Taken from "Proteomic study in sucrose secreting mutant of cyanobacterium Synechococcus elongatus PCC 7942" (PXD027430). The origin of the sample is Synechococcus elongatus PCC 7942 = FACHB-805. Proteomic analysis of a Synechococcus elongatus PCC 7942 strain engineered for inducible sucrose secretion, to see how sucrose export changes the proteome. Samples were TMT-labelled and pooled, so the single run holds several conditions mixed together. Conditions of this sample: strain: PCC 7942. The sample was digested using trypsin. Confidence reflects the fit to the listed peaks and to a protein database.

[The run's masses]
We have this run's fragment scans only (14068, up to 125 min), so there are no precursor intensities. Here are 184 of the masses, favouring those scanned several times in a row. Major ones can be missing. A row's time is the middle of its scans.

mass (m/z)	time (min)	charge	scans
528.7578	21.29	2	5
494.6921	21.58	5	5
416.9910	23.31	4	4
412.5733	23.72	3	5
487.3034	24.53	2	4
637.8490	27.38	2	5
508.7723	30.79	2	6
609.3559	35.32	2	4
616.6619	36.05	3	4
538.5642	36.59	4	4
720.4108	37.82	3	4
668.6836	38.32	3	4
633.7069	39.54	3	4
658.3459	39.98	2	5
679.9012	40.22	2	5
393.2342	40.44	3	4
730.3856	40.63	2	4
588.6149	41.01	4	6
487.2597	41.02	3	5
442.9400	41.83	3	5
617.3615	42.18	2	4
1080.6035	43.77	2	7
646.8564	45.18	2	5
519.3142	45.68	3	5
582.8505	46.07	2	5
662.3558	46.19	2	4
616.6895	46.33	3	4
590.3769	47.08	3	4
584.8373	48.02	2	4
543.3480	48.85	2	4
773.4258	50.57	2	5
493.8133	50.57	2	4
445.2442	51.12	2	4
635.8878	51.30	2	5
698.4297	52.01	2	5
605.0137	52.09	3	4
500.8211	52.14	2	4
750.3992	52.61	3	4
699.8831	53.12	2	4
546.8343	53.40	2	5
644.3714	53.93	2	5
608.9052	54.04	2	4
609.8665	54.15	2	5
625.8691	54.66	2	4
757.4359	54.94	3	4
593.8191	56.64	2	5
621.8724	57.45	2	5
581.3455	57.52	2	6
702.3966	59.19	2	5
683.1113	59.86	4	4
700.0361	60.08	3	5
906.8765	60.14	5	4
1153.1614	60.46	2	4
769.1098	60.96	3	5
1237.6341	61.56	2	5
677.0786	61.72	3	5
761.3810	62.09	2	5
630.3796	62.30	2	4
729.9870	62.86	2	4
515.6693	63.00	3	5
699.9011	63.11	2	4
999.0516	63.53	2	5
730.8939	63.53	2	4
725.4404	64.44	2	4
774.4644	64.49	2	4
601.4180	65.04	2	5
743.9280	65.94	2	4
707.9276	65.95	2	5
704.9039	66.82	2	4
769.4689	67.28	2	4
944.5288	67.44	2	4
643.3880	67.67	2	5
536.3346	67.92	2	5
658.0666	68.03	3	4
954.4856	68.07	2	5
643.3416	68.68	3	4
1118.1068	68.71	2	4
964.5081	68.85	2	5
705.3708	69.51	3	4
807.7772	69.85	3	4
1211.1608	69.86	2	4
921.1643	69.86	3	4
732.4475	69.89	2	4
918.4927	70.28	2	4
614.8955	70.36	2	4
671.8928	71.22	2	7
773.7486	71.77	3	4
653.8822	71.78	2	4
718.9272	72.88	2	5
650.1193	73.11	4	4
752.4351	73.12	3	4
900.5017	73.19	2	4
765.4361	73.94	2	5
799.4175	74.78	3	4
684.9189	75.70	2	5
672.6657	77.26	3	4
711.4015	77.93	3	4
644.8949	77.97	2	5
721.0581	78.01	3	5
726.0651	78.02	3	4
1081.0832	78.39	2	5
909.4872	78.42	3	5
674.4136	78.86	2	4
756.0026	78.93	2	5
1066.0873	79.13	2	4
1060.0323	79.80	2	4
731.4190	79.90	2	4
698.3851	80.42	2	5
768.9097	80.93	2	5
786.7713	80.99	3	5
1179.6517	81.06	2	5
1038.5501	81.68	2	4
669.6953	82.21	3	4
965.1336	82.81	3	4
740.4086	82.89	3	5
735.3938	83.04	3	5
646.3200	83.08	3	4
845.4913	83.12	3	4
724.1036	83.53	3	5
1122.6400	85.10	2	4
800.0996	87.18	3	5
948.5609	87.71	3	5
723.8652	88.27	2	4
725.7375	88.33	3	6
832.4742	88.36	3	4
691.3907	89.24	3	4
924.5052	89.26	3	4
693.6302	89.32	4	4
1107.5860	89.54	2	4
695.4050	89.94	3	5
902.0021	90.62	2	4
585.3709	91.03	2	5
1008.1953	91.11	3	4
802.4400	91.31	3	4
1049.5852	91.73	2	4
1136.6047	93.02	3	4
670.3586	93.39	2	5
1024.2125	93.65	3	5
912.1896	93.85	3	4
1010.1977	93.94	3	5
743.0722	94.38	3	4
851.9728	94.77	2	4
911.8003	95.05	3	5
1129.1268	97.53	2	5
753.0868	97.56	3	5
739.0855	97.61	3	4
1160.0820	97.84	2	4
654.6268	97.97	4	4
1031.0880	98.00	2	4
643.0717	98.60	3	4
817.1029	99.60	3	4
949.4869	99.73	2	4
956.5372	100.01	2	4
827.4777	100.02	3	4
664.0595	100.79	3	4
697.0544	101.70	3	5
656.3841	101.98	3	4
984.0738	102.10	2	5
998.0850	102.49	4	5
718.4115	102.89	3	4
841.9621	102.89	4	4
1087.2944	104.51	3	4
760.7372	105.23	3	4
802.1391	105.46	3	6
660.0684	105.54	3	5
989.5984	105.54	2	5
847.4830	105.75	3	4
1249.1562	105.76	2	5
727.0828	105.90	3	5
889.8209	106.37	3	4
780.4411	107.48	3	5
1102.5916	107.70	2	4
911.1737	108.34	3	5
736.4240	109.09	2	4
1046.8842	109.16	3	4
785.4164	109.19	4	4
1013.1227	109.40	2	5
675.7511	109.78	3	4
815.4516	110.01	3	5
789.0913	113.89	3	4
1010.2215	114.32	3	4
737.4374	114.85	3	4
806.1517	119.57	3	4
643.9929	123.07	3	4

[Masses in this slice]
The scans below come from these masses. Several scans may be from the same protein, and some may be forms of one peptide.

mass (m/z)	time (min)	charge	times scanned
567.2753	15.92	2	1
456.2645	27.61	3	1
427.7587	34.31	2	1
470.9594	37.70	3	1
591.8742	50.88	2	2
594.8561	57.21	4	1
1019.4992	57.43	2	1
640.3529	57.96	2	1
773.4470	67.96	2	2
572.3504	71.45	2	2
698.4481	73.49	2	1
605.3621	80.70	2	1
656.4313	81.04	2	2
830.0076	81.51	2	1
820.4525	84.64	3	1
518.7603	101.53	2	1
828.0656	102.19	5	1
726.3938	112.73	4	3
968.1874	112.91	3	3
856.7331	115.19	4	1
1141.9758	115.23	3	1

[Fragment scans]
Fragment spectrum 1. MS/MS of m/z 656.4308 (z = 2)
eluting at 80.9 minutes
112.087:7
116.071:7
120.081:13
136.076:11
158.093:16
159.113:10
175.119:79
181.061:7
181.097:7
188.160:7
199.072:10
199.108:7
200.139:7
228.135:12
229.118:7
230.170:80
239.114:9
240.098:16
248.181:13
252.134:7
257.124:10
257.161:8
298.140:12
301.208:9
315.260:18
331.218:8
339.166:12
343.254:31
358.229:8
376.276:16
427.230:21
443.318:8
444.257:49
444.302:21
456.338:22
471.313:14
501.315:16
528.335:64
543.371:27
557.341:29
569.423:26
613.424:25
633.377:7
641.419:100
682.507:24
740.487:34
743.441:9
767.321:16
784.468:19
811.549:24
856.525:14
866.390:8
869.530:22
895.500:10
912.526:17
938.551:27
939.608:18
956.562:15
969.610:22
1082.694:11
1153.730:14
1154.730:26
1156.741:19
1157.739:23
Possible sequences: {"[+229.1629]-LLLLEQVVR": 0.99}
From: Hydroxyneurosporene-O-methyltransferase (Synpcc7942_0499, Q31QY8)
Peak identities: {"112.087": "R-NH3 immonium", "158.093": "y1-NH3", "175.119": "y1", "230.170": "whole tag", "257.161": "y2-NH3", "315.260": "a1", "343.254": "b1", "456.338": "b2", "501.315": "y4", "569.423": "b3", "682.507": "b4", "743.441": "y6", "811.549": "b5", "856.525": "y7", "939.608": "b6", "969.610": "y8"}
Probable second peptide in the scan: [+229.1629]-AGLGLVESVQQVLPTAR (3+), giving b2 358.229, y4 444.257, b3 471.313, b4 528.335, y5 557.341, b5 641.419, b6 740.487, y7 784.468, b7 869.530, y8 912.526, b8 956.562

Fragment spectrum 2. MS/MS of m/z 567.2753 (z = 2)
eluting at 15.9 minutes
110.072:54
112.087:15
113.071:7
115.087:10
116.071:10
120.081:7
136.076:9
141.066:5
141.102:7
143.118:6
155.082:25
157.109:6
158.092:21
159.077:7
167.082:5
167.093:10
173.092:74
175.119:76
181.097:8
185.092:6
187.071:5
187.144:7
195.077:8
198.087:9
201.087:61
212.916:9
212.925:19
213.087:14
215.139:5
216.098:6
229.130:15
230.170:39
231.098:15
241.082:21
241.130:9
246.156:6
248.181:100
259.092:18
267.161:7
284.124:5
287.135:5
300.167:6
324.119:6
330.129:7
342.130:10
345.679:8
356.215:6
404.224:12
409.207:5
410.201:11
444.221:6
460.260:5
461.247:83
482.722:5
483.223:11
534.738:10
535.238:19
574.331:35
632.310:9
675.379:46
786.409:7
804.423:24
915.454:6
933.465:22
Possible sequences: no confident match

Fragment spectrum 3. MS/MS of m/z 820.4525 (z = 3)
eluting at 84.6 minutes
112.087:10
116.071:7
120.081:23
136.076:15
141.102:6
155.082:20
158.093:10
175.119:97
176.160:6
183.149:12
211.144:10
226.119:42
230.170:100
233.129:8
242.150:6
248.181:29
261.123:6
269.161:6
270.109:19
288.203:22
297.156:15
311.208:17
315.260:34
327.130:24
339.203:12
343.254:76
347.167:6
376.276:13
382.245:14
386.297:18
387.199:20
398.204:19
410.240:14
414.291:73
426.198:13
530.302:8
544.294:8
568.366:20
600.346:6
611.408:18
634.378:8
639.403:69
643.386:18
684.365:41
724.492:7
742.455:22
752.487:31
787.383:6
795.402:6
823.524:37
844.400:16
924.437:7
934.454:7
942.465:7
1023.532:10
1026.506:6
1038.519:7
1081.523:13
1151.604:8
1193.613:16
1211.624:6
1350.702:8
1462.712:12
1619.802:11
Possible sequences: {"[+229.1629]-LAPGAIAPGDGVIFFNFRPDR": 0.99}
From: 2,3-bisphosphoglycerate-independent phosphoglycerate mutase (gpmI, Q31R18)
Peak identities: {"112.087": "R-NH3 immonium", "120.081": "F immonium", "155.082": "internal-PG", "158.093": "y1-NH3", "175.119": "y1", "226.119": "internal-APG", "230.170": "whole tag", "242.150": "internal-GAI", "270.109": "internal-PGD", "297.156": "internal-APGA", "315.260": "a1", "327.130": "internal-PGDG", "339.203": "internal-PGAI", "343.254": "b1", "386.297": "a2", "387.199": "y3", "410.240": "internal-PGAIA", "414.291": "b2", "426.198": "internal-PGDGV", "568.366": "b4", "611.408": "a5", "639.403": "b5", "684.365": "y11^2", "724.492": "a6", "752.487": "b6", "787.383": "y6-NH3", "823.524": "b7", "934.454": "y7-NH3", "1023.532": "y19^2", "1081.523": "y8-NH3", "1193.613": "y9-H2O", "1211.624": "y9", "1350.702": "y11-NH3", "1619.802": "y14-NH3"}

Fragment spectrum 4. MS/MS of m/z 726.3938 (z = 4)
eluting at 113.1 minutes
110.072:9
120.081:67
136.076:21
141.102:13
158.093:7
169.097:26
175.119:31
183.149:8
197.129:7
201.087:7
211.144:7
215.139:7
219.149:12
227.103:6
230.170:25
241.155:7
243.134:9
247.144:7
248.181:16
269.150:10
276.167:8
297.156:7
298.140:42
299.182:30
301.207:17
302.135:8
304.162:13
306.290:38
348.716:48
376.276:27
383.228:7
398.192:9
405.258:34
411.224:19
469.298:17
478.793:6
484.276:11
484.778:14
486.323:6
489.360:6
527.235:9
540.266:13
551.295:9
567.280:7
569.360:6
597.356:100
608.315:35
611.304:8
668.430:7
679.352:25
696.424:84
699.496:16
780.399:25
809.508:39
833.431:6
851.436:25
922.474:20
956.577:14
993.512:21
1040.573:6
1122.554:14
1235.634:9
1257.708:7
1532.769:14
Possible sequences: {"[+229.1629]-APAQVLFVSDIPAELEAAATAGFQTR": 0.99}
From: Enolase-phosphatase E1 (mtnC, Q31LP5)
Peak identities: {"120.081": "F immonium", "141.102": "internal-PA-CO", "158.093": "y1-NH3", "169.097": "internal-PA", "175.119": "y1", "183.149": "internal-IP-CO", "201.087": "internal-AE", "211.144": "internal-IP", "215.139": "internal-EL-CO", "219.149": "internal-FV-CO", "230.170": "whole tag", "243.134": "internal-EL", "247.144": "internal-FV", "276.167": "y2", "297.156": "internal-PAQ", "298.140": "internal-PAE", "301.207": "b1", "302.135": "internal-VSD", "411.224": "internal-IPAE", "469.298": "b3", "540.266": "internal-PAELE", "551.295": "y4", "569.360": "a4", "597.356": "b4", "608.315": "y5", "611.304": "internal-PAELEA", "668.430": "a5", "679.352": "y6", "696.424": "b5", "780.399": "y7", "809.508": "b6", "833.431": "y8-H2O", "851.436": "y8", "922.474": "y9", "956.577": "b7", "993.512": "y10", "1122.554": "y11", "1235.634": "y12", "1257.708": "b10", "1532.769": "y15"}

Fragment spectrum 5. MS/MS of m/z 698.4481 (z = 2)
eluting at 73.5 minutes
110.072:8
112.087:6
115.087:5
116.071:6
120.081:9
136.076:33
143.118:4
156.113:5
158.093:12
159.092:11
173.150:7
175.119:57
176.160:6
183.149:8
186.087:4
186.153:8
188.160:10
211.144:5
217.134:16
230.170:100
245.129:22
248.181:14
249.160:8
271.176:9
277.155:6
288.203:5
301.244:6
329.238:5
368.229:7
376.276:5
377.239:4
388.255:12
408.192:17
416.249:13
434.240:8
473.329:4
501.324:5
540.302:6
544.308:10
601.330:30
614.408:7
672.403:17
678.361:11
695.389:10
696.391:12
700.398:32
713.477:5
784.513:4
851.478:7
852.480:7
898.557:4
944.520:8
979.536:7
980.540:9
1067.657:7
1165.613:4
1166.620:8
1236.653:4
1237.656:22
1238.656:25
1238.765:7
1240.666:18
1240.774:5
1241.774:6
Possible sequences: {"[+229.1629]-VTALVANLPIR": 0.99}
From: Cell division topological specificity factor (minE, Q31PU2)
Peak identities: {"112.087": "R-NH3 immonium", "158.093": "y1-NH3", "175.119": "y1", "230.170": "whole tag", "271.176": "y2-NH3", "288.203": "y2", "301.244": "a1", "329.238": "b1", "368.229": "y3-NH3", "473.329": "a3", "501.324": "b3", "614.408": "b4", "713.477": "b5", "784.513": "b6", "898.557": "b7", "1067.657": "y10"}
Probable second peptide in the scan: [+229.1629]-WQGVPFYLR (2+), giving b2 544.308, b3 601.330, y5 695.389, b4 700.398, y7 851.478, b6 944.520, y8 979.536

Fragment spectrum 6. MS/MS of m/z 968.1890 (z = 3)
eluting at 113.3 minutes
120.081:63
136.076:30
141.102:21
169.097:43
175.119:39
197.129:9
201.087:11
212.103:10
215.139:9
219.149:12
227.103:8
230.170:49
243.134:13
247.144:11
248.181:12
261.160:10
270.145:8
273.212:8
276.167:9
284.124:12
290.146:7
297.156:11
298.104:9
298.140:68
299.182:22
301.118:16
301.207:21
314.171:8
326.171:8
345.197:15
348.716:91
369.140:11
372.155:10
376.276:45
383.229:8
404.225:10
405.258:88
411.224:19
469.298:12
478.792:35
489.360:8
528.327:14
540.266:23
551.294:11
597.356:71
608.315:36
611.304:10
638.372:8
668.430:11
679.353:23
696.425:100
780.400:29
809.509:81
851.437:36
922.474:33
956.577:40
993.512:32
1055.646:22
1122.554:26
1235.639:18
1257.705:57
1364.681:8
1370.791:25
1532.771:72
Same neutral mass as scan 4, in a different charge state and at about the same time. The peaks in common include scan 4's y6, y7, y8, y9, y10, y11, y12 and y15.
Possible sequences: {"[+229.1629]-APAQVLFVSDIPAELEAAATAGFQTR": 0.99}
From: Enolase-phosphatase E1 (mtnC, Q31LP5)
Peak identities: {"120.081": "F immonium", "141.102": "internal-PA-CO", "169.097": "internal-PA", "175.119": "y1", "201.087": "internal-AE", "215.139": "internal-EL-CO", "219.149": "internal-FV-CO", "230.170": "whole tag", "243.134": "internal-EL", "247.144": "internal-FV", "261.160": "internal-LF", "273.212": "a1", "276.167": "y2", "297.156": "internal-PAQ", "298.140": "internal-PAE", "301.207": "b1", "314.171": "internal-AEL", "326.171": "internal-DIP", "404.225": "y3", "411.224": "internal-IPAE", "469.298": "b3", "540.266": "internal-PAELE", "551.294": "y4", "597.356": "b4", "608.315": "y5", "611.304": "internal-PAELEA", "668.430": "a5", "679.353": "y6", "696.425": "b5", "780.400": "y7", "809.509": "b6", "851.437": "y8", "922.474": "y9", "956.577": "b7", "993.512": "y10", "1055.646": "b8", "1122.554": "y11", "1235.639": "y12", "1257.705": "b10", "1364.681": "y13", "1370.791": "b11", "1532.771": "y15"}

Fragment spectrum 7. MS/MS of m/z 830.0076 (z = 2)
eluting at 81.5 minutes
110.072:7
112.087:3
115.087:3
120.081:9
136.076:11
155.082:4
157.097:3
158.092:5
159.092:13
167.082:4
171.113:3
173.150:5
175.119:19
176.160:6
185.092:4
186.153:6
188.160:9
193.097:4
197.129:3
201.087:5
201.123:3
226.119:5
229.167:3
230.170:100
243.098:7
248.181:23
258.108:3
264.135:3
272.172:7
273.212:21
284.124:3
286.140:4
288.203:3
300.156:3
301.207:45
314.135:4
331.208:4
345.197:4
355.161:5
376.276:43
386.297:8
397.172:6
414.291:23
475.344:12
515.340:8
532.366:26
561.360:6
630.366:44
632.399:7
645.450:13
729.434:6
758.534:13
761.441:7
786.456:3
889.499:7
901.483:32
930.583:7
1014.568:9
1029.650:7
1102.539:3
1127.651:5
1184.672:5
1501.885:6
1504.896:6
Possible sequences: {"[+229.1629]-ALTDVGDILGVK[+229.1629]": 0.99}
From: Lysine--tRNA ligase (lysS, Q31KH4)
Peak identities: {"157.097": "internal-VG", "171.113": "internal-LG", "230.170": "whole tag", "273.212": "a1", "286.140": "internal-GDI", "301.207": "b1", "376.276": "y1", "386.297": "a2", "414.291": "b2", "475.344": "y2", "515.340": "b3", "532.366": "y3", "630.366": "b4", "645.450": "y4", "729.434": "b5", "758.534": "y5", "786.456": "b6", "901.483": "b7", "930.583": "y7", "1014.568": "b8", "1029.650": "y8", "1127.651": "b9", "1184.672": "b10"}

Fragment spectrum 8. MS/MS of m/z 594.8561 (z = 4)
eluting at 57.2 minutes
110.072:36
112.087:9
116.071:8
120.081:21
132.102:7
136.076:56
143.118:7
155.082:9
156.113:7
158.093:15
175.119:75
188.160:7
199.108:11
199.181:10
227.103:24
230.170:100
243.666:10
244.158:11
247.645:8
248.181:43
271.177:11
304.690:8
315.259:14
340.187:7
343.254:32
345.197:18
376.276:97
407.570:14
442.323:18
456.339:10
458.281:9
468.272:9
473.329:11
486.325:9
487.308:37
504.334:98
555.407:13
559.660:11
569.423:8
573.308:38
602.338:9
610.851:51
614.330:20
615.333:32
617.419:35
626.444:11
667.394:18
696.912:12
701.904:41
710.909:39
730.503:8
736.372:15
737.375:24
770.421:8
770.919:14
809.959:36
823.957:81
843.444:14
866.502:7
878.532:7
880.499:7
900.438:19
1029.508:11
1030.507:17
Possible sequences: {"[+229.1629]-LVLAHDRADLSPELLQK[+229.1629]": 0.99}
From: Cell division topological specificity factor (minE, Q31PU2)
Peak identities: {"110.072": "H immonium", "112.087": "R-NH3 immonium", "199.108": "internal-PE-CO", "227.103": "internal-PE", "230.170": "whole tag", "244.158": "y2-NH3^2", "315.259": "a1", "340.187": "internal-PEL", "343.254": "b1", "376.276": "y1", "407.570": "b9^3", "442.323": "b2", "486.325": "y2-H2O", "487.308": "y2-NH3", "504.334": "y2", "555.407": "b3", "602.338": "b9-NH3^2", "610.851": "b9^2", "617.419": "y3", "626.444": "b4", "667.394": "b10^2", "701.904": "b11-H2O^2", "710.909": "b11^2", "730.503": "y4", "823.957": "b13^2", "878.532": "b6", "880.499": "b14^2"}

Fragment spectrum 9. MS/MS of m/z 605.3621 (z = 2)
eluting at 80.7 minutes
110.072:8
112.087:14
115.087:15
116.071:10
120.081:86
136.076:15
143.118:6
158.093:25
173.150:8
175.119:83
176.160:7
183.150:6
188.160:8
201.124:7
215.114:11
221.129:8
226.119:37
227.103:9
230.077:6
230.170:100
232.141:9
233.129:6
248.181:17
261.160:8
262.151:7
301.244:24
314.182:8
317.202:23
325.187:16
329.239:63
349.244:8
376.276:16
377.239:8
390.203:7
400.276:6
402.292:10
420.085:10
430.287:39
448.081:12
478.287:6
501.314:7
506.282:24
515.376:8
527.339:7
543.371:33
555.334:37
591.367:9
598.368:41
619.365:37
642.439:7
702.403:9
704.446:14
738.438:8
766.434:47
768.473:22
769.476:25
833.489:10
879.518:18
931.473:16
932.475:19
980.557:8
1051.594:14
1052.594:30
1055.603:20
Possible sequences: {"[+229.1629]-FELFIVGR": 0.99}
From: Lysine--tRNA ligase (lysS, Q31KH4)
Peak identities: {"112.087": "R-NH3 immonium", "120.081": "F immonium", "158.093": "y1-NH3", "175.119": "y1", "215.114": "y2-NH3", "230.170": "whole tag", "232.141": "y2", "314.182": "y3-NH3", "349.244": "a1", "377.239": "b1", "390.203": "internal-ELF", "478.287": "a2", "506.282": "b2", "591.367": "y5", "619.365": "b3", "704.446": "y6", "738.438": "a4", "766.434": "b4", "833.489": "y7", "879.518": "b5"}
Probable second peptide in the scan: [+229.1629]-VPEFNDLGLPQVVR (3+), giving y4 501.314, b3 555.334, y5 598.368, b4 702.403, y7 768.473, b6 931.473

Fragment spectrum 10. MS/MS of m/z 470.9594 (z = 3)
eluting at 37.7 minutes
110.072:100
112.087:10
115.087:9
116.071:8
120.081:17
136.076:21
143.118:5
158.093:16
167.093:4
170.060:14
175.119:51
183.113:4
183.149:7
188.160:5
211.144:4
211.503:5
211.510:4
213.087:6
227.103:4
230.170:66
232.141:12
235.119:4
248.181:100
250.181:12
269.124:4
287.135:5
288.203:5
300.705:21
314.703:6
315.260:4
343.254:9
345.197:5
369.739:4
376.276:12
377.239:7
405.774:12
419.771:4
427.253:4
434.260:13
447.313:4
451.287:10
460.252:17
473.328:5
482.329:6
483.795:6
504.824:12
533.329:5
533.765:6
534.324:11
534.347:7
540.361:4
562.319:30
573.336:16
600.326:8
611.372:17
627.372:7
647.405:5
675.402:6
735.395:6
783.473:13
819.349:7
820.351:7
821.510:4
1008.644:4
Possible sequences: {"[+229.1629]-LREPIIGVER": 0.99}
From: HI0933-like protein (Synpcc7942_2067, Q31LH2)
Peak identities: {"112.087": "R-NH3 immonium", "158.093": "y1-NH3", "175.119": "y1", "230.170": "whole tag", "250.181": "b2^2", "287.135": "y2-NH3", "314.703": "b3^2", "315.260": "a1", "343.254": "b1", "419.771": "b5^2", "460.252": "y4", "482.329": "b2-NH3", "504.824": "b7^2", "573.336": "y5", "611.372": "b3-NH3", "783.473": "y7", "821.510": "b5-NH3", "1008.644": "b7"}

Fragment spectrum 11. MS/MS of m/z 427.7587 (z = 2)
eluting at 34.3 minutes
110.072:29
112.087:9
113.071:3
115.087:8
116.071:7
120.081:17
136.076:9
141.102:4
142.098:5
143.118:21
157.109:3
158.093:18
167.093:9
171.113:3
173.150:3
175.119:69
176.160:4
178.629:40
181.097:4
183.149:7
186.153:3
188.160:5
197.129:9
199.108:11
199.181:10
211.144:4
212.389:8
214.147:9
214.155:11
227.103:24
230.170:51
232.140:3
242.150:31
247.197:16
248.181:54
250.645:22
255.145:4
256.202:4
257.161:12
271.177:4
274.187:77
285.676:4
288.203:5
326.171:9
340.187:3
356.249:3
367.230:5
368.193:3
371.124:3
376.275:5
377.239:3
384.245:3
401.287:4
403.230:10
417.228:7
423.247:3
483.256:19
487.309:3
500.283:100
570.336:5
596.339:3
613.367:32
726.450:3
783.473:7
Possible sequences: no peptide assigned

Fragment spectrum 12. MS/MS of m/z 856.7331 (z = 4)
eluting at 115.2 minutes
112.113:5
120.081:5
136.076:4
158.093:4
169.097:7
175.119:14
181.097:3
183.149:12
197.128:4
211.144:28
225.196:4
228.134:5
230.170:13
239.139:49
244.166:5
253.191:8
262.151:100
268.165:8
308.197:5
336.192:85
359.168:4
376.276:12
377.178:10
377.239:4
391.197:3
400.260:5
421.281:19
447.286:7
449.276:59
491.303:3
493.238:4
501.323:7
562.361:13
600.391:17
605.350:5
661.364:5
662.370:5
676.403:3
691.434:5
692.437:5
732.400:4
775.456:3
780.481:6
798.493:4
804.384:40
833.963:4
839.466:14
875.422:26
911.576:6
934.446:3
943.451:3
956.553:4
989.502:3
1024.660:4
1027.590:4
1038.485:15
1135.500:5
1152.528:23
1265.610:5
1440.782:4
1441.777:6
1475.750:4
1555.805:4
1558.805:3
Possible sequences: {"[+229.1629]-SIAVPTLLISGQFDQIAPVALAEQAATLSNR": 0.90}
From: Esterase-like (Synpcc7942_2527, Q31K62)
Peak identities: {"120.081": "F immonium", "158.093": "y1-NH3", "175.119": "y1", "230.170": "whole tag", "359.168": "y3-NH3", "501.323": "b3", "600.391": "b4", "661.364": "y6", "732.400": "y7", "780.481": "b6-H2O", "798.493": "b6", "911.576": "b7", "989.502": "y9", "1024.660": "b8", "1440.782": "y14", "1441.777": "y14+i"}

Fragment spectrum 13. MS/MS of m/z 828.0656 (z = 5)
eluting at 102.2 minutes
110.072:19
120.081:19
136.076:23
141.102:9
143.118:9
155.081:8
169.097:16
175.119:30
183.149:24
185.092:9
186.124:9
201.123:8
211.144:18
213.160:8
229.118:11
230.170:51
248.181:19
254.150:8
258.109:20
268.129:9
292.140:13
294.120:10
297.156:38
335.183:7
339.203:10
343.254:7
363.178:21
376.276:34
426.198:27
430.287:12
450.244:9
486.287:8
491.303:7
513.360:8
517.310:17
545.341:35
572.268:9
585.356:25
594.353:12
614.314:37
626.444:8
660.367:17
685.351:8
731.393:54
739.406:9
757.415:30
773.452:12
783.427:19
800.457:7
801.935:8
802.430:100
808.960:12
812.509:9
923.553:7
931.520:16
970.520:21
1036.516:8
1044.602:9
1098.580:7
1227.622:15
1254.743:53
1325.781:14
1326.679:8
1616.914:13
Possible sequences: {"[+229.1629]-TVWDAPAQEVILPSTTGQLGILPGHAPLLSALDTGVLR": 0.90}
From: ATP synthase epsilon chain (atpC, P0A2Z8)
Peak identities: {"110.072": "H immonium", "141.102": "internal-AP-CO", "155.081": "internal-PG", "169.097": "internal-AP", "175.119": "y1", "183.149": "internal-LP-CO", "185.092": "internal-PS", "201.123": "internal-LS", "211.144": "internal-LP", "213.160": "internal-VI", "229.118": "internal-EV", "230.170": "whole tag", "258.109": "internal-QE", "292.140": "internal-PGH", "297.156": "internal-PAQ", "363.178": "internal-PGHA", "426.198": "internal-PAQE", "430.287": "b2", "545.341": "y5", "572.268": "internal-PSTTGQ", "660.367": "y6", "731.393": "b4", "773.452": "y7", "802.430": "b5", "808.960": "y16^2", "931.520": "y9", "970.520": "b7", "1044.602": "y10", "1098.580": "b8", "1227.622": "b9", "1254.743": "y12", "1325.781": "y13", "1326.679": "b10", "1616.914": "y16"}

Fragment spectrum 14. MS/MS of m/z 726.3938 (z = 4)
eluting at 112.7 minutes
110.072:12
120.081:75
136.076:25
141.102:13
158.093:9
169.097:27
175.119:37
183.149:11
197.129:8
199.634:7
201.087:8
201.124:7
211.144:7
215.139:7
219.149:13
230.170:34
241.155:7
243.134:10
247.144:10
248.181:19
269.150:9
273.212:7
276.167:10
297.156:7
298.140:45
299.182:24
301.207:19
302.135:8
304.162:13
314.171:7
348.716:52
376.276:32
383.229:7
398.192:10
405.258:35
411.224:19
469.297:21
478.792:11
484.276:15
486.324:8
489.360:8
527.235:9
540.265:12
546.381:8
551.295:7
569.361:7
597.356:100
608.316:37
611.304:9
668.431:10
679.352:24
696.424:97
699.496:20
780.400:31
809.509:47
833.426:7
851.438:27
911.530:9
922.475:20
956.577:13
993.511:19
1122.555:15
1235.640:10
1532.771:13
The same precursor as scan 4 and at about the same time. Shared peaks include scan 4's y6, y7, y8, y9, y10, y11, y12 and y15.
Possible sequences: {"[+229.1629]-APAQVLFVSDIPAELEAAATAGFQTR": 0.99}
From: Enolase-phosphatase E1 (mtnC, Q31LP5)
Peak identities: {"120.081": "F immonium", "141.102": "internal-PA-CO", "158.093": "y1-NH3", "169.097": "internal-PA", "175.119": "y1", "183.149": "internal-IP-CO", "201.087": "internal-AE", "211.144": "internal-IP", "215.139": "internal-EL-CO", "219.149": "internal-FV-CO", "230.170": "whole tag", "243.134": "internal-EL", "247.144": "internal-FV", "273.212": "a1", "276.167": "y2", "297.156": "internal-PAQ", "298.140": "internal-PAE", "301.207": "b1", "302.135": "internal-VSD", "314.171": "internal-AEL", "411.224": "internal-IPAE", "469.297": "b3", "540.265": "internal-PAELE", "551.295": "y4", "569.361": "a4", "597.356": "b4", "608.316": "y5", "611.304": "internal-PAELEA", "668.431": "a5", "679.352": "y6", "696.424": "b5", "780.400": "y7", "809.509": "b6", "833.426": "y8-H2O", "851.438": "y8", "922.475": "y9", "956.577": "b7", "993.511": "y10", "1122.555": "y11", "1235.640": "y12", "1532.771": "y15"}

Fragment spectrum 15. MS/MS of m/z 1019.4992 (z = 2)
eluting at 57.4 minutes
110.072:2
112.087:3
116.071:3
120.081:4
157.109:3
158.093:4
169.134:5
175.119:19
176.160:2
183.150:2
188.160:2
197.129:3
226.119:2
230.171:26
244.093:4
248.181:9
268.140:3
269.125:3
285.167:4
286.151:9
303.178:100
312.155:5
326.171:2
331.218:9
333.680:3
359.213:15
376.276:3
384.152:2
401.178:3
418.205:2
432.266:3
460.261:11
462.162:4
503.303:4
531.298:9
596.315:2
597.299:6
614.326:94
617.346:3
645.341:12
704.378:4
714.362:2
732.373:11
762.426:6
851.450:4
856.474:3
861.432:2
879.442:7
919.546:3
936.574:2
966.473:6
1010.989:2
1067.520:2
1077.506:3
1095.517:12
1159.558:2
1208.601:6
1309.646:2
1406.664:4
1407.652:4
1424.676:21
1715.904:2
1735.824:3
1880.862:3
Possible sequences: {"[+229.1629]-ETANSFSELTDPVDQR": 0.99}
From: Lysine--tRNA ligase (lysS, Q31KH4)
Peak identities: {"112.087": "R-NH3 immonium", "120.081": "F immonium", "157.109": "y1-H2O", "158.093": "y1-NH3", "169.134": "internal-PV-CO", "175.119": "y1", "197.129": "internal-PV", "230.171": "whole tag", "244.093": "internal-DQ", "285.167": "y2-H2O", "286.151": "y2-NH3", "303.178": "y2", "312.155": "internal-DPV", "331.218": "a1", "359.213": "b1", "401.178": "y3-NH3", "418.205": "y3", "432.266": "a2", "460.261": "b2", "503.303": "a3", "531.298": "b3", "596.315": "y5-H2O", "597.299": "y5-NH3", "614.326": "y5", "617.346": "a4", "645.341": "b4", "704.378": "a5", "714.362": "b5-H2O", "732.373": "b5", "851.450": "a6", "861.432": "b6-H2O", "879.442": "b6", "966.473": "b7", "1010.989": "p-NH3^2", "1067.520": "a8", "1077.506": "b8-H2O", "1095.517": "b8", "1159.558": "y10", "1208.601": "b9", "1309.646": "b10", "1406.664": "b11-H2O", "1407.652": "b11-NH3", "1424.676": "b11", "1735.824": "b14"}

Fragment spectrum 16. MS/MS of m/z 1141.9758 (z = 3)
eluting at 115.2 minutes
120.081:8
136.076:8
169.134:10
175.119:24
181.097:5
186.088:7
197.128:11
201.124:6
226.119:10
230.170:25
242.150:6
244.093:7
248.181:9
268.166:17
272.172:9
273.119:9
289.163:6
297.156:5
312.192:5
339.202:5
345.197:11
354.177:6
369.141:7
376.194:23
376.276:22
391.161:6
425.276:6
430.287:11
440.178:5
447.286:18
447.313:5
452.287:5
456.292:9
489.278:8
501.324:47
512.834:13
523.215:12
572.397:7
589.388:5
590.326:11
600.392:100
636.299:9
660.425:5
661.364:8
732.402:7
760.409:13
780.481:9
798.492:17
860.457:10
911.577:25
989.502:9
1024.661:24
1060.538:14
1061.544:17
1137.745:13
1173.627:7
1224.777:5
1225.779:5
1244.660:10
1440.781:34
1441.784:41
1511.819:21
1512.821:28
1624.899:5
Same neutral mass as scan 12, in a different charge state and at about the same time. Recurring here: that scan's b6, b7, b8, y1, y6, y7, y9 and y14.
Possible sequences: {"[+229.1629]-SIAVPTLLISGQFDQIAPVALAEQAATLSNR": 0.99}
From: Esterase-like (Synpcc7942_2527, Q31K62)
Peak identities: {"120.081": "F immonium", "169.134": "internal-VP-CO", "175.119": "y1", "186.088": "internal-GQ", "197.128": "internal-VP", "201.124": "internal-IS", "230.170": "whole tag", "242.150": "internal-QI", "244.093": "internal-DQ", "268.166": "internal-AVP", "273.119": "internal-SGQ", "289.163": "y2", "312.192": "internal-PTL", "339.202": "internal-APVA", "376.194": "y3", "391.161": "internal-QFD", "425.276": "internal-PTLL", "430.287": "b2", "452.287": "internal-PVALA", "489.278": "y4", "501.324": "b3", "572.397": "a4", "590.326": "y5", "600.392": "b4", "661.364": "y6", "732.402": "y7", "780.481": "b6-H2O", "798.492": "b6", "860.457": "y8", "911.577": "b7", "989.502": "y9", "1024.661": "b8", "1060.538": "y10", "1061.544": "y10+i", "1137.745": "b9", "1173.627": "y11", "1224.777": "b10", "1225.779": "b10+i", "1244.660": "y12", "1440.781": "y14", "1441.784": "y14+i", "1511.819": "y15", "1512.821": "y15+i", "1624.899": "y16"}

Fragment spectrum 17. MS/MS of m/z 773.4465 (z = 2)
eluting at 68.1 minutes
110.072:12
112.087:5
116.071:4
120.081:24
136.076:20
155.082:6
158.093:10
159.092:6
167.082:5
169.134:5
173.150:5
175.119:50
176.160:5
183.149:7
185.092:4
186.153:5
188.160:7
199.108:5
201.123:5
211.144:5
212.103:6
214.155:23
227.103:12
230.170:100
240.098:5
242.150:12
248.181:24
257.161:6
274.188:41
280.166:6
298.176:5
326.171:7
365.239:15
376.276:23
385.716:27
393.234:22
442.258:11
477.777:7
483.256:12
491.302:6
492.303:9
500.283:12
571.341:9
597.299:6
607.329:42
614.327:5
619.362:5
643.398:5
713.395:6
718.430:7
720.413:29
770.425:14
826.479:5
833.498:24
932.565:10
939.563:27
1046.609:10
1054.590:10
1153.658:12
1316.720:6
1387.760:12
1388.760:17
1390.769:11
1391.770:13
Possible sequences: {"[+229.1629]-YVDLIVNPEVR": 0.99}
From: Lysine--tRNA ligase (lysS, Q31KH4)
Peak identities: {"112.087": "R-NH3 immonium", "136.076": "Y immonium", "158.093": "y1-NH3", "175.119": "y1", "199.108": "internal-PE-CO", "212.103": "internal-NP", "227.103": "internal-PE", "230.170": "whole tag", "257.161": "y2-NH3", "274.188": "y2", "326.171": "internal-PEV", "365.239": "a1", "393.234": "b1", "483.256": "y4-NH3", "492.303": "b2", "500.283": "y4", "597.299": "y5-NH3", "607.329": "b3", "614.327": "y5", "713.395": "y6", "720.413": "b4", "826.479": "y7", "833.498": "b5", "932.565": "b6", "939.563": "y8", "1046.609": "b7", "1054.590": "y9", "1153.658": "y10"}

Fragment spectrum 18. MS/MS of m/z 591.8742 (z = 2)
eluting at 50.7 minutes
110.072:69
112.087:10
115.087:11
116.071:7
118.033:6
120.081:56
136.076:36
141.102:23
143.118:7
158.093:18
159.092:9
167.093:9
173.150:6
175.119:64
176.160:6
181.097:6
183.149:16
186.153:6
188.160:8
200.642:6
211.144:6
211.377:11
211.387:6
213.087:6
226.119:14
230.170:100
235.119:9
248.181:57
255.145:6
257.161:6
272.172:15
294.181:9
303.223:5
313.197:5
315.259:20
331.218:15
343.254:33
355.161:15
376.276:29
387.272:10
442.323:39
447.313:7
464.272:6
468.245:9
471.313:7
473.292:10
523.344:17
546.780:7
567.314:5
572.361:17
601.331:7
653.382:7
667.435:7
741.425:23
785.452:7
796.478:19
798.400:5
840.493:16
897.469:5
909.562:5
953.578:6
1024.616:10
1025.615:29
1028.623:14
Possible sequences: {"[+229.1629]-IVPQELVR": 0.99}
From: 2,3-bisphosphoglycerate-independent phosphoglycerate mutase (gpmI, Q31R18)
Peak identities: {"112.087": "R-NH3 immonium", "158.093": "y1-NH3", "175.119": "y1", "230.170": "whole tag", "257.161": "y2-NH3", "315.259": "a1", "343.254": "b1", "355.161": "internal-PQE", "387.272": "y3", "442.323": "b2", "468.245": "internal-PQEL", "567.314": "internal-PQELV", "667.435": "b4", "741.425": "y6", "796.478": "b5", "840.493": "y7", "909.562": "b6"}

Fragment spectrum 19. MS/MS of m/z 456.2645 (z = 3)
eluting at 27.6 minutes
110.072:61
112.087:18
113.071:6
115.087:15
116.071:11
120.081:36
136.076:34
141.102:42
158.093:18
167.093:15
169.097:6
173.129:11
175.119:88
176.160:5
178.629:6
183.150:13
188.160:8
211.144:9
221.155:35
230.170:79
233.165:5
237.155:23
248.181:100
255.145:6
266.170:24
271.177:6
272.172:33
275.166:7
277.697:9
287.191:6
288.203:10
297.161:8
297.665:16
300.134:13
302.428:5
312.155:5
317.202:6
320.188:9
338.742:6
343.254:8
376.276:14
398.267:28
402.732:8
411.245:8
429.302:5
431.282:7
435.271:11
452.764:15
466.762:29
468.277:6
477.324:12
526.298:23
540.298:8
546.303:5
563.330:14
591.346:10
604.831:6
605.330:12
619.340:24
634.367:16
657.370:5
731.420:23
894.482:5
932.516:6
Possible sequences: {"[+229.1629]-SRYPAQFIR": 0.99}
From: NAD kinase 2 (nadK2, Q5N133)
Peak identities: {"112.087": "R-NH3 immonium", "120.081": "F immonium", "136.076": "Y immonium", "158.093": "y1-NH3", "175.119": "y1", "230.170": "whole tag", "237.155": "b2^2", "271.177": "y2-NH3", "288.203": "y2", "317.202": "b1", "402.732": "b5^2", "435.271": "y3", "466.762": "b6^2", "540.298": "b7^2", "546.303": "y4-NH3", "563.330": "y4", "619.340": "b3-NH3", "634.367": "y5", "731.420": "y6", "894.482": "y7", "932.516": "b6"}

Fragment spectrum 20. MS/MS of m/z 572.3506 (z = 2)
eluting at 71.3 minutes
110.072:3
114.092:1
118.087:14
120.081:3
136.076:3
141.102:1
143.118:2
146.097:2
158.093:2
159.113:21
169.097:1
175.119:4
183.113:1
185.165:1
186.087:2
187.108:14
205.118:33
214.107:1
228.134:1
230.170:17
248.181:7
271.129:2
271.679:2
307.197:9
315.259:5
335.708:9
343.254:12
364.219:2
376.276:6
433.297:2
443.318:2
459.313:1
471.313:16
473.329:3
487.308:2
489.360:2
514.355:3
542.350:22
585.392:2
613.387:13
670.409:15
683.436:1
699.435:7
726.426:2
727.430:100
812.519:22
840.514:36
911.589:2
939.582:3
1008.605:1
Possible sequences: {"[+229.1629]-LQAAGGLVSV": 0.99}
From: ATP synthase epsilon chain (atpC, P0A2Z8)
Peak identities: {"118.087": "y1", "186.087": "internal-AGG", "187.108": "y2-H2O", "205.118": "y2", "228.134": "internal-GGL", "230.170": "whole tag", "315.259": "a1", "343.254": "b1", "443.318": "a2", "471.313": "b2", "514.355": "a3", "542.350": "b3", "585.392": "a4", "613.387": "b4", "670.409": "b5", "699.435": "a6", "727.430": "b6", "812.519": "a7", "840.514": "b7", "911.589": "a8", "939.582": "b8", "1008.605": "b9-H2O"}

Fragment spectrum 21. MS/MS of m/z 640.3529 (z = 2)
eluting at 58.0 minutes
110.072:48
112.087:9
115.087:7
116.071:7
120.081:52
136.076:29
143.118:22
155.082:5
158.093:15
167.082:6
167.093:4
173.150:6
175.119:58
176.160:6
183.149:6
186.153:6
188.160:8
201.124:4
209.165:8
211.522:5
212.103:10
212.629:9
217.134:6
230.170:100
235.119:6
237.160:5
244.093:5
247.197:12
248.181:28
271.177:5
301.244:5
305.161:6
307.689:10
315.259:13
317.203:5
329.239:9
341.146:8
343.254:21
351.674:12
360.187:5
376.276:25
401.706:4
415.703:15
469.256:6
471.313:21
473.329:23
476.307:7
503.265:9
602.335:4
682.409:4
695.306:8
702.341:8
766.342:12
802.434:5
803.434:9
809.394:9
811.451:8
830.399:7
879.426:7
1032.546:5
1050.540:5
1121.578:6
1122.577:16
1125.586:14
Possible sequences: {"[+229.1629]-LQPNEFFR": 0.99}
From: NAD kinase 2 (nadK2, Q5N133)
Peak identities: {"112.087": "R-NH3 immonium", "120.081": "F immonium", "158.093": "y1-NH3", "175.119": "y1", "230.170": "whole tag", "305.161": "y2-NH3", "315.259": "a1", "341.146": "internal-PNE", "343.254": "b1", "469.256": "y3", "471.313": "b2", "682.409": "b4", "809.394": "y6", "811.451": "b5"}

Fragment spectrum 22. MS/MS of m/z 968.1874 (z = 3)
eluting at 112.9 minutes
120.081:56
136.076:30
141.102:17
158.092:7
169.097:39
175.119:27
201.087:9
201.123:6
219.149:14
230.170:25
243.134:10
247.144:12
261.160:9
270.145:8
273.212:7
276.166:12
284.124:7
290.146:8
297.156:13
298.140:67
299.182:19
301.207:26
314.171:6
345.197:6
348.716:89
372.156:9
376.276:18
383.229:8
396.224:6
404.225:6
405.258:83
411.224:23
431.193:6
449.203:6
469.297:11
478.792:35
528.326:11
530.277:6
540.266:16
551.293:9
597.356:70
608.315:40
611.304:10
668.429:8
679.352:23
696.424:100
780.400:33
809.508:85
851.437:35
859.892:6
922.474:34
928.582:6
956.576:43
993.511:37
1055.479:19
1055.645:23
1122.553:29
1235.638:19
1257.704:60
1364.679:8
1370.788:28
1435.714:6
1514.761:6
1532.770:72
The same precursor as scan 6 and at about the same time. Shared peaks include that scan's y7, y8, y9, y10, y11, y12, y13 and y15.
Possible sequences: {"[+229.1629]-APAQVLFVSDIPAELEAAATAGFQTR": 0.99}
From: Enolase-phosphatase E1 (mtnC, Q31LP5)
Peak identities: {"120.081": "F immonium", "141.102": "internal-PA-CO", "158.092": "y1-NH3", "169.097": "internal-PA", "175.119": "y1", "201.087": "internal-AE", "219.149": "internal-FV-CO", "230.170": "whole tag", "243.134": "internal-EL", "247.144": "internal-FV", "261.160": "internal-LF", "273.212": "a1", "276.166": "y2", "297.156": "internal-PAQ", "298.140": "internal-PAE", "301.207": "b1", "314.171": "internal-AEL", "396.224": "internal-PAQV", "404.225": "y3", "411.224": "internal-IPAE", "449.203": "internal-FVSD", "469.297": "b3", "540.266": "internal-PAELE", "551.293": "y4", "597.356": "b4", "608.315": "y5", "611.304": "internal-PAELEA", "668.429": "a5", "679.352": "y6", "696.424": "b5", "780.400": "y7", "809.508": "b6", "851.437": "y8", "922.474": "y9", "928.582": "a7", "956.576": "b7", "993.511": "y10", "1055.645": "b8", "1122.553": "y11", "1235.638": "y12", "1257.704": "b10", "1364.679": "y13", "1370.788": "b11", "1435.714": "y14", "1514.761": "y15-H2O", "1532.770": "y15"}

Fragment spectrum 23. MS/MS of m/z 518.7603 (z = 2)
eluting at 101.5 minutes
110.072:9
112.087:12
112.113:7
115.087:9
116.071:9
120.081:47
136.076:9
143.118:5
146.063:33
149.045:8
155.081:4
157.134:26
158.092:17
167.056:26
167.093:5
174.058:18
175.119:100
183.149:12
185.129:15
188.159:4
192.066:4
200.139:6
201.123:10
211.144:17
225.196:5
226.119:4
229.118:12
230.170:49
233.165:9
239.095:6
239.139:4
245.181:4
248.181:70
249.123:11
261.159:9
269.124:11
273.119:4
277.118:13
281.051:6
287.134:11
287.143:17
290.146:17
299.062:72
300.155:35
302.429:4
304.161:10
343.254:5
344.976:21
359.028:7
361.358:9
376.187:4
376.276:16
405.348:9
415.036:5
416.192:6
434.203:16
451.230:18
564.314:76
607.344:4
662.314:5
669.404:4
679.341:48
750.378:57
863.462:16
Possible sequences: {"[+42.0106]-MLADLFER": 0.99}
From: Cell division topological specificity factor (minE, Q31PU2)
Peak identities: {"112.087": "R-NH3 immonium", "120.081": "F immonium", "146.063": "a1", "157.134": "internal-LA-CO", "158.092": "y1-NH3", "174.058": "b1", "175.119": "y1", "185.129": "internal-LA", "201.123": "internal-DL-CO", "229.118": "internal-DL", "233.165": "internal-LF-CO", "249.123": "internal-FE-CO", "261.159": "internal-LF", "277.118": "internal-FE", "287.134": "y2-NH3", "287.143": "b2", "300.155": "internal-LAD", "304.161": "y2", "376.187": "internal-DLF", "434.203": "y3-NH3", "451.230": "y3", "564.314": "y4", "662.314": "y5-NH3", "679.341": "y5", "750.378": "y6", "863.462": "y7"}

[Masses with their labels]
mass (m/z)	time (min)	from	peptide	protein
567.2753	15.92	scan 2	no label	-
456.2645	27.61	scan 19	[+229.1629]-SRYPAQFIR	nadK2
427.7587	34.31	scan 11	no label	-
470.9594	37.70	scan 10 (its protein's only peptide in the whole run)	[+229.1629]-LREPIIGVER	HI0933-like protein (Q31LH2) (rests on one peptide)
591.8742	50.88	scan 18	[+229.1629]-IVPQELVR	gpmI
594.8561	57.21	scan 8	[+229.1629]-LVLAHDRADLSPELLQK[+229.1629]	minE
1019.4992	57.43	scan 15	[+229.1629]-ETANSFSELTDPVDQR	lysS
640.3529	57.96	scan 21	[+229.1629]-LQPNEFFR	nadK2
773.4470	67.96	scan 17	[+229.1629]-YVDLIVNPEVR	lysS
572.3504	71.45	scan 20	[+229.1629]-LQAAGGLVSV	atpC
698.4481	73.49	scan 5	[+229.1629]-VTALVANLPIR	minE
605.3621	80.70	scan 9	[+229.1629]-FELFIVGR	lysS
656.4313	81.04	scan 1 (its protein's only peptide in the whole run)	[+229.1629]-LLLLEQVVR	Hydroxyneurosporene-O-methyltransferase (Q31QY8) (rests on one peptide)
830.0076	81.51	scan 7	[+229.1629]-ALTDVGDILGVK[+229.1629]	lysS
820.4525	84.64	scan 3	[+229.1629]-LAPGAIAPGDGVIFFNFRPDR	gpmI
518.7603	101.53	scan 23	[+42.0106]-MLADLFER	minE
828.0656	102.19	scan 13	[+229.1629]-TVWDAPAQEVILPSTTGQLGILPGHAPLLSALDTGVLR	atpC
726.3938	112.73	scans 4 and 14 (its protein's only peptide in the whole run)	[+229.1629]-APAQVLFVSDIPAELEAAATAGFQTR	mtnC (rests on one peptide)
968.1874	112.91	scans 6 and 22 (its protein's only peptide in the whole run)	[+229.1629]-APAQVLFVSDIPAELEAAATAGFQTR	mtnC (rests on one peptide)
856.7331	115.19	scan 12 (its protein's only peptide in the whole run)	[+229.1629]-SIAVPTLLISGQFDQIAPVALAEQAATLSNR	Esterase-like (Q31K62) (rests on one peptide)
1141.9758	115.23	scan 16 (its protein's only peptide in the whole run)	[+229.1629]-SIAVPTLLISGQFDQIAPVALAEQAATLSNR	Esterase-like (Q31K62) (rests on one peptide)

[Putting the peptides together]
- Scans 3 and 18: 2 peptides of 2,3-bisphosphoglycerate-independent phosphoglycerate mutase (gpmI, Q31R18). These scans cover residues 77-84 and 241-261 of its 532 residues.
- Scans 5, 8 and 23: 3 peptides of Cell division topological specificity factor (minE, Q31PU2). These scans cover residues 1-8, 26-42 and 72-82 of its 91 residues.
- Scans 7, 9, 15 and 17: 4 peptides of Lysine--tRNA ligase (lysS, Q31KH4). These scans cover residues 106-117, 163-173 and 406-429 of its 504 residues.
- Scans 13 and 20: 2 peptides of ATP synthase epsilon chain (atpC, P0A2Z8). These scans cover residues 13-50 and 128-137 of its 137 residues.
- Scans 19 and 21: 2 peptides of NAD kinase 2 (nadK2, Q5N133). These scans cover residues 267-283 of its 305 residues.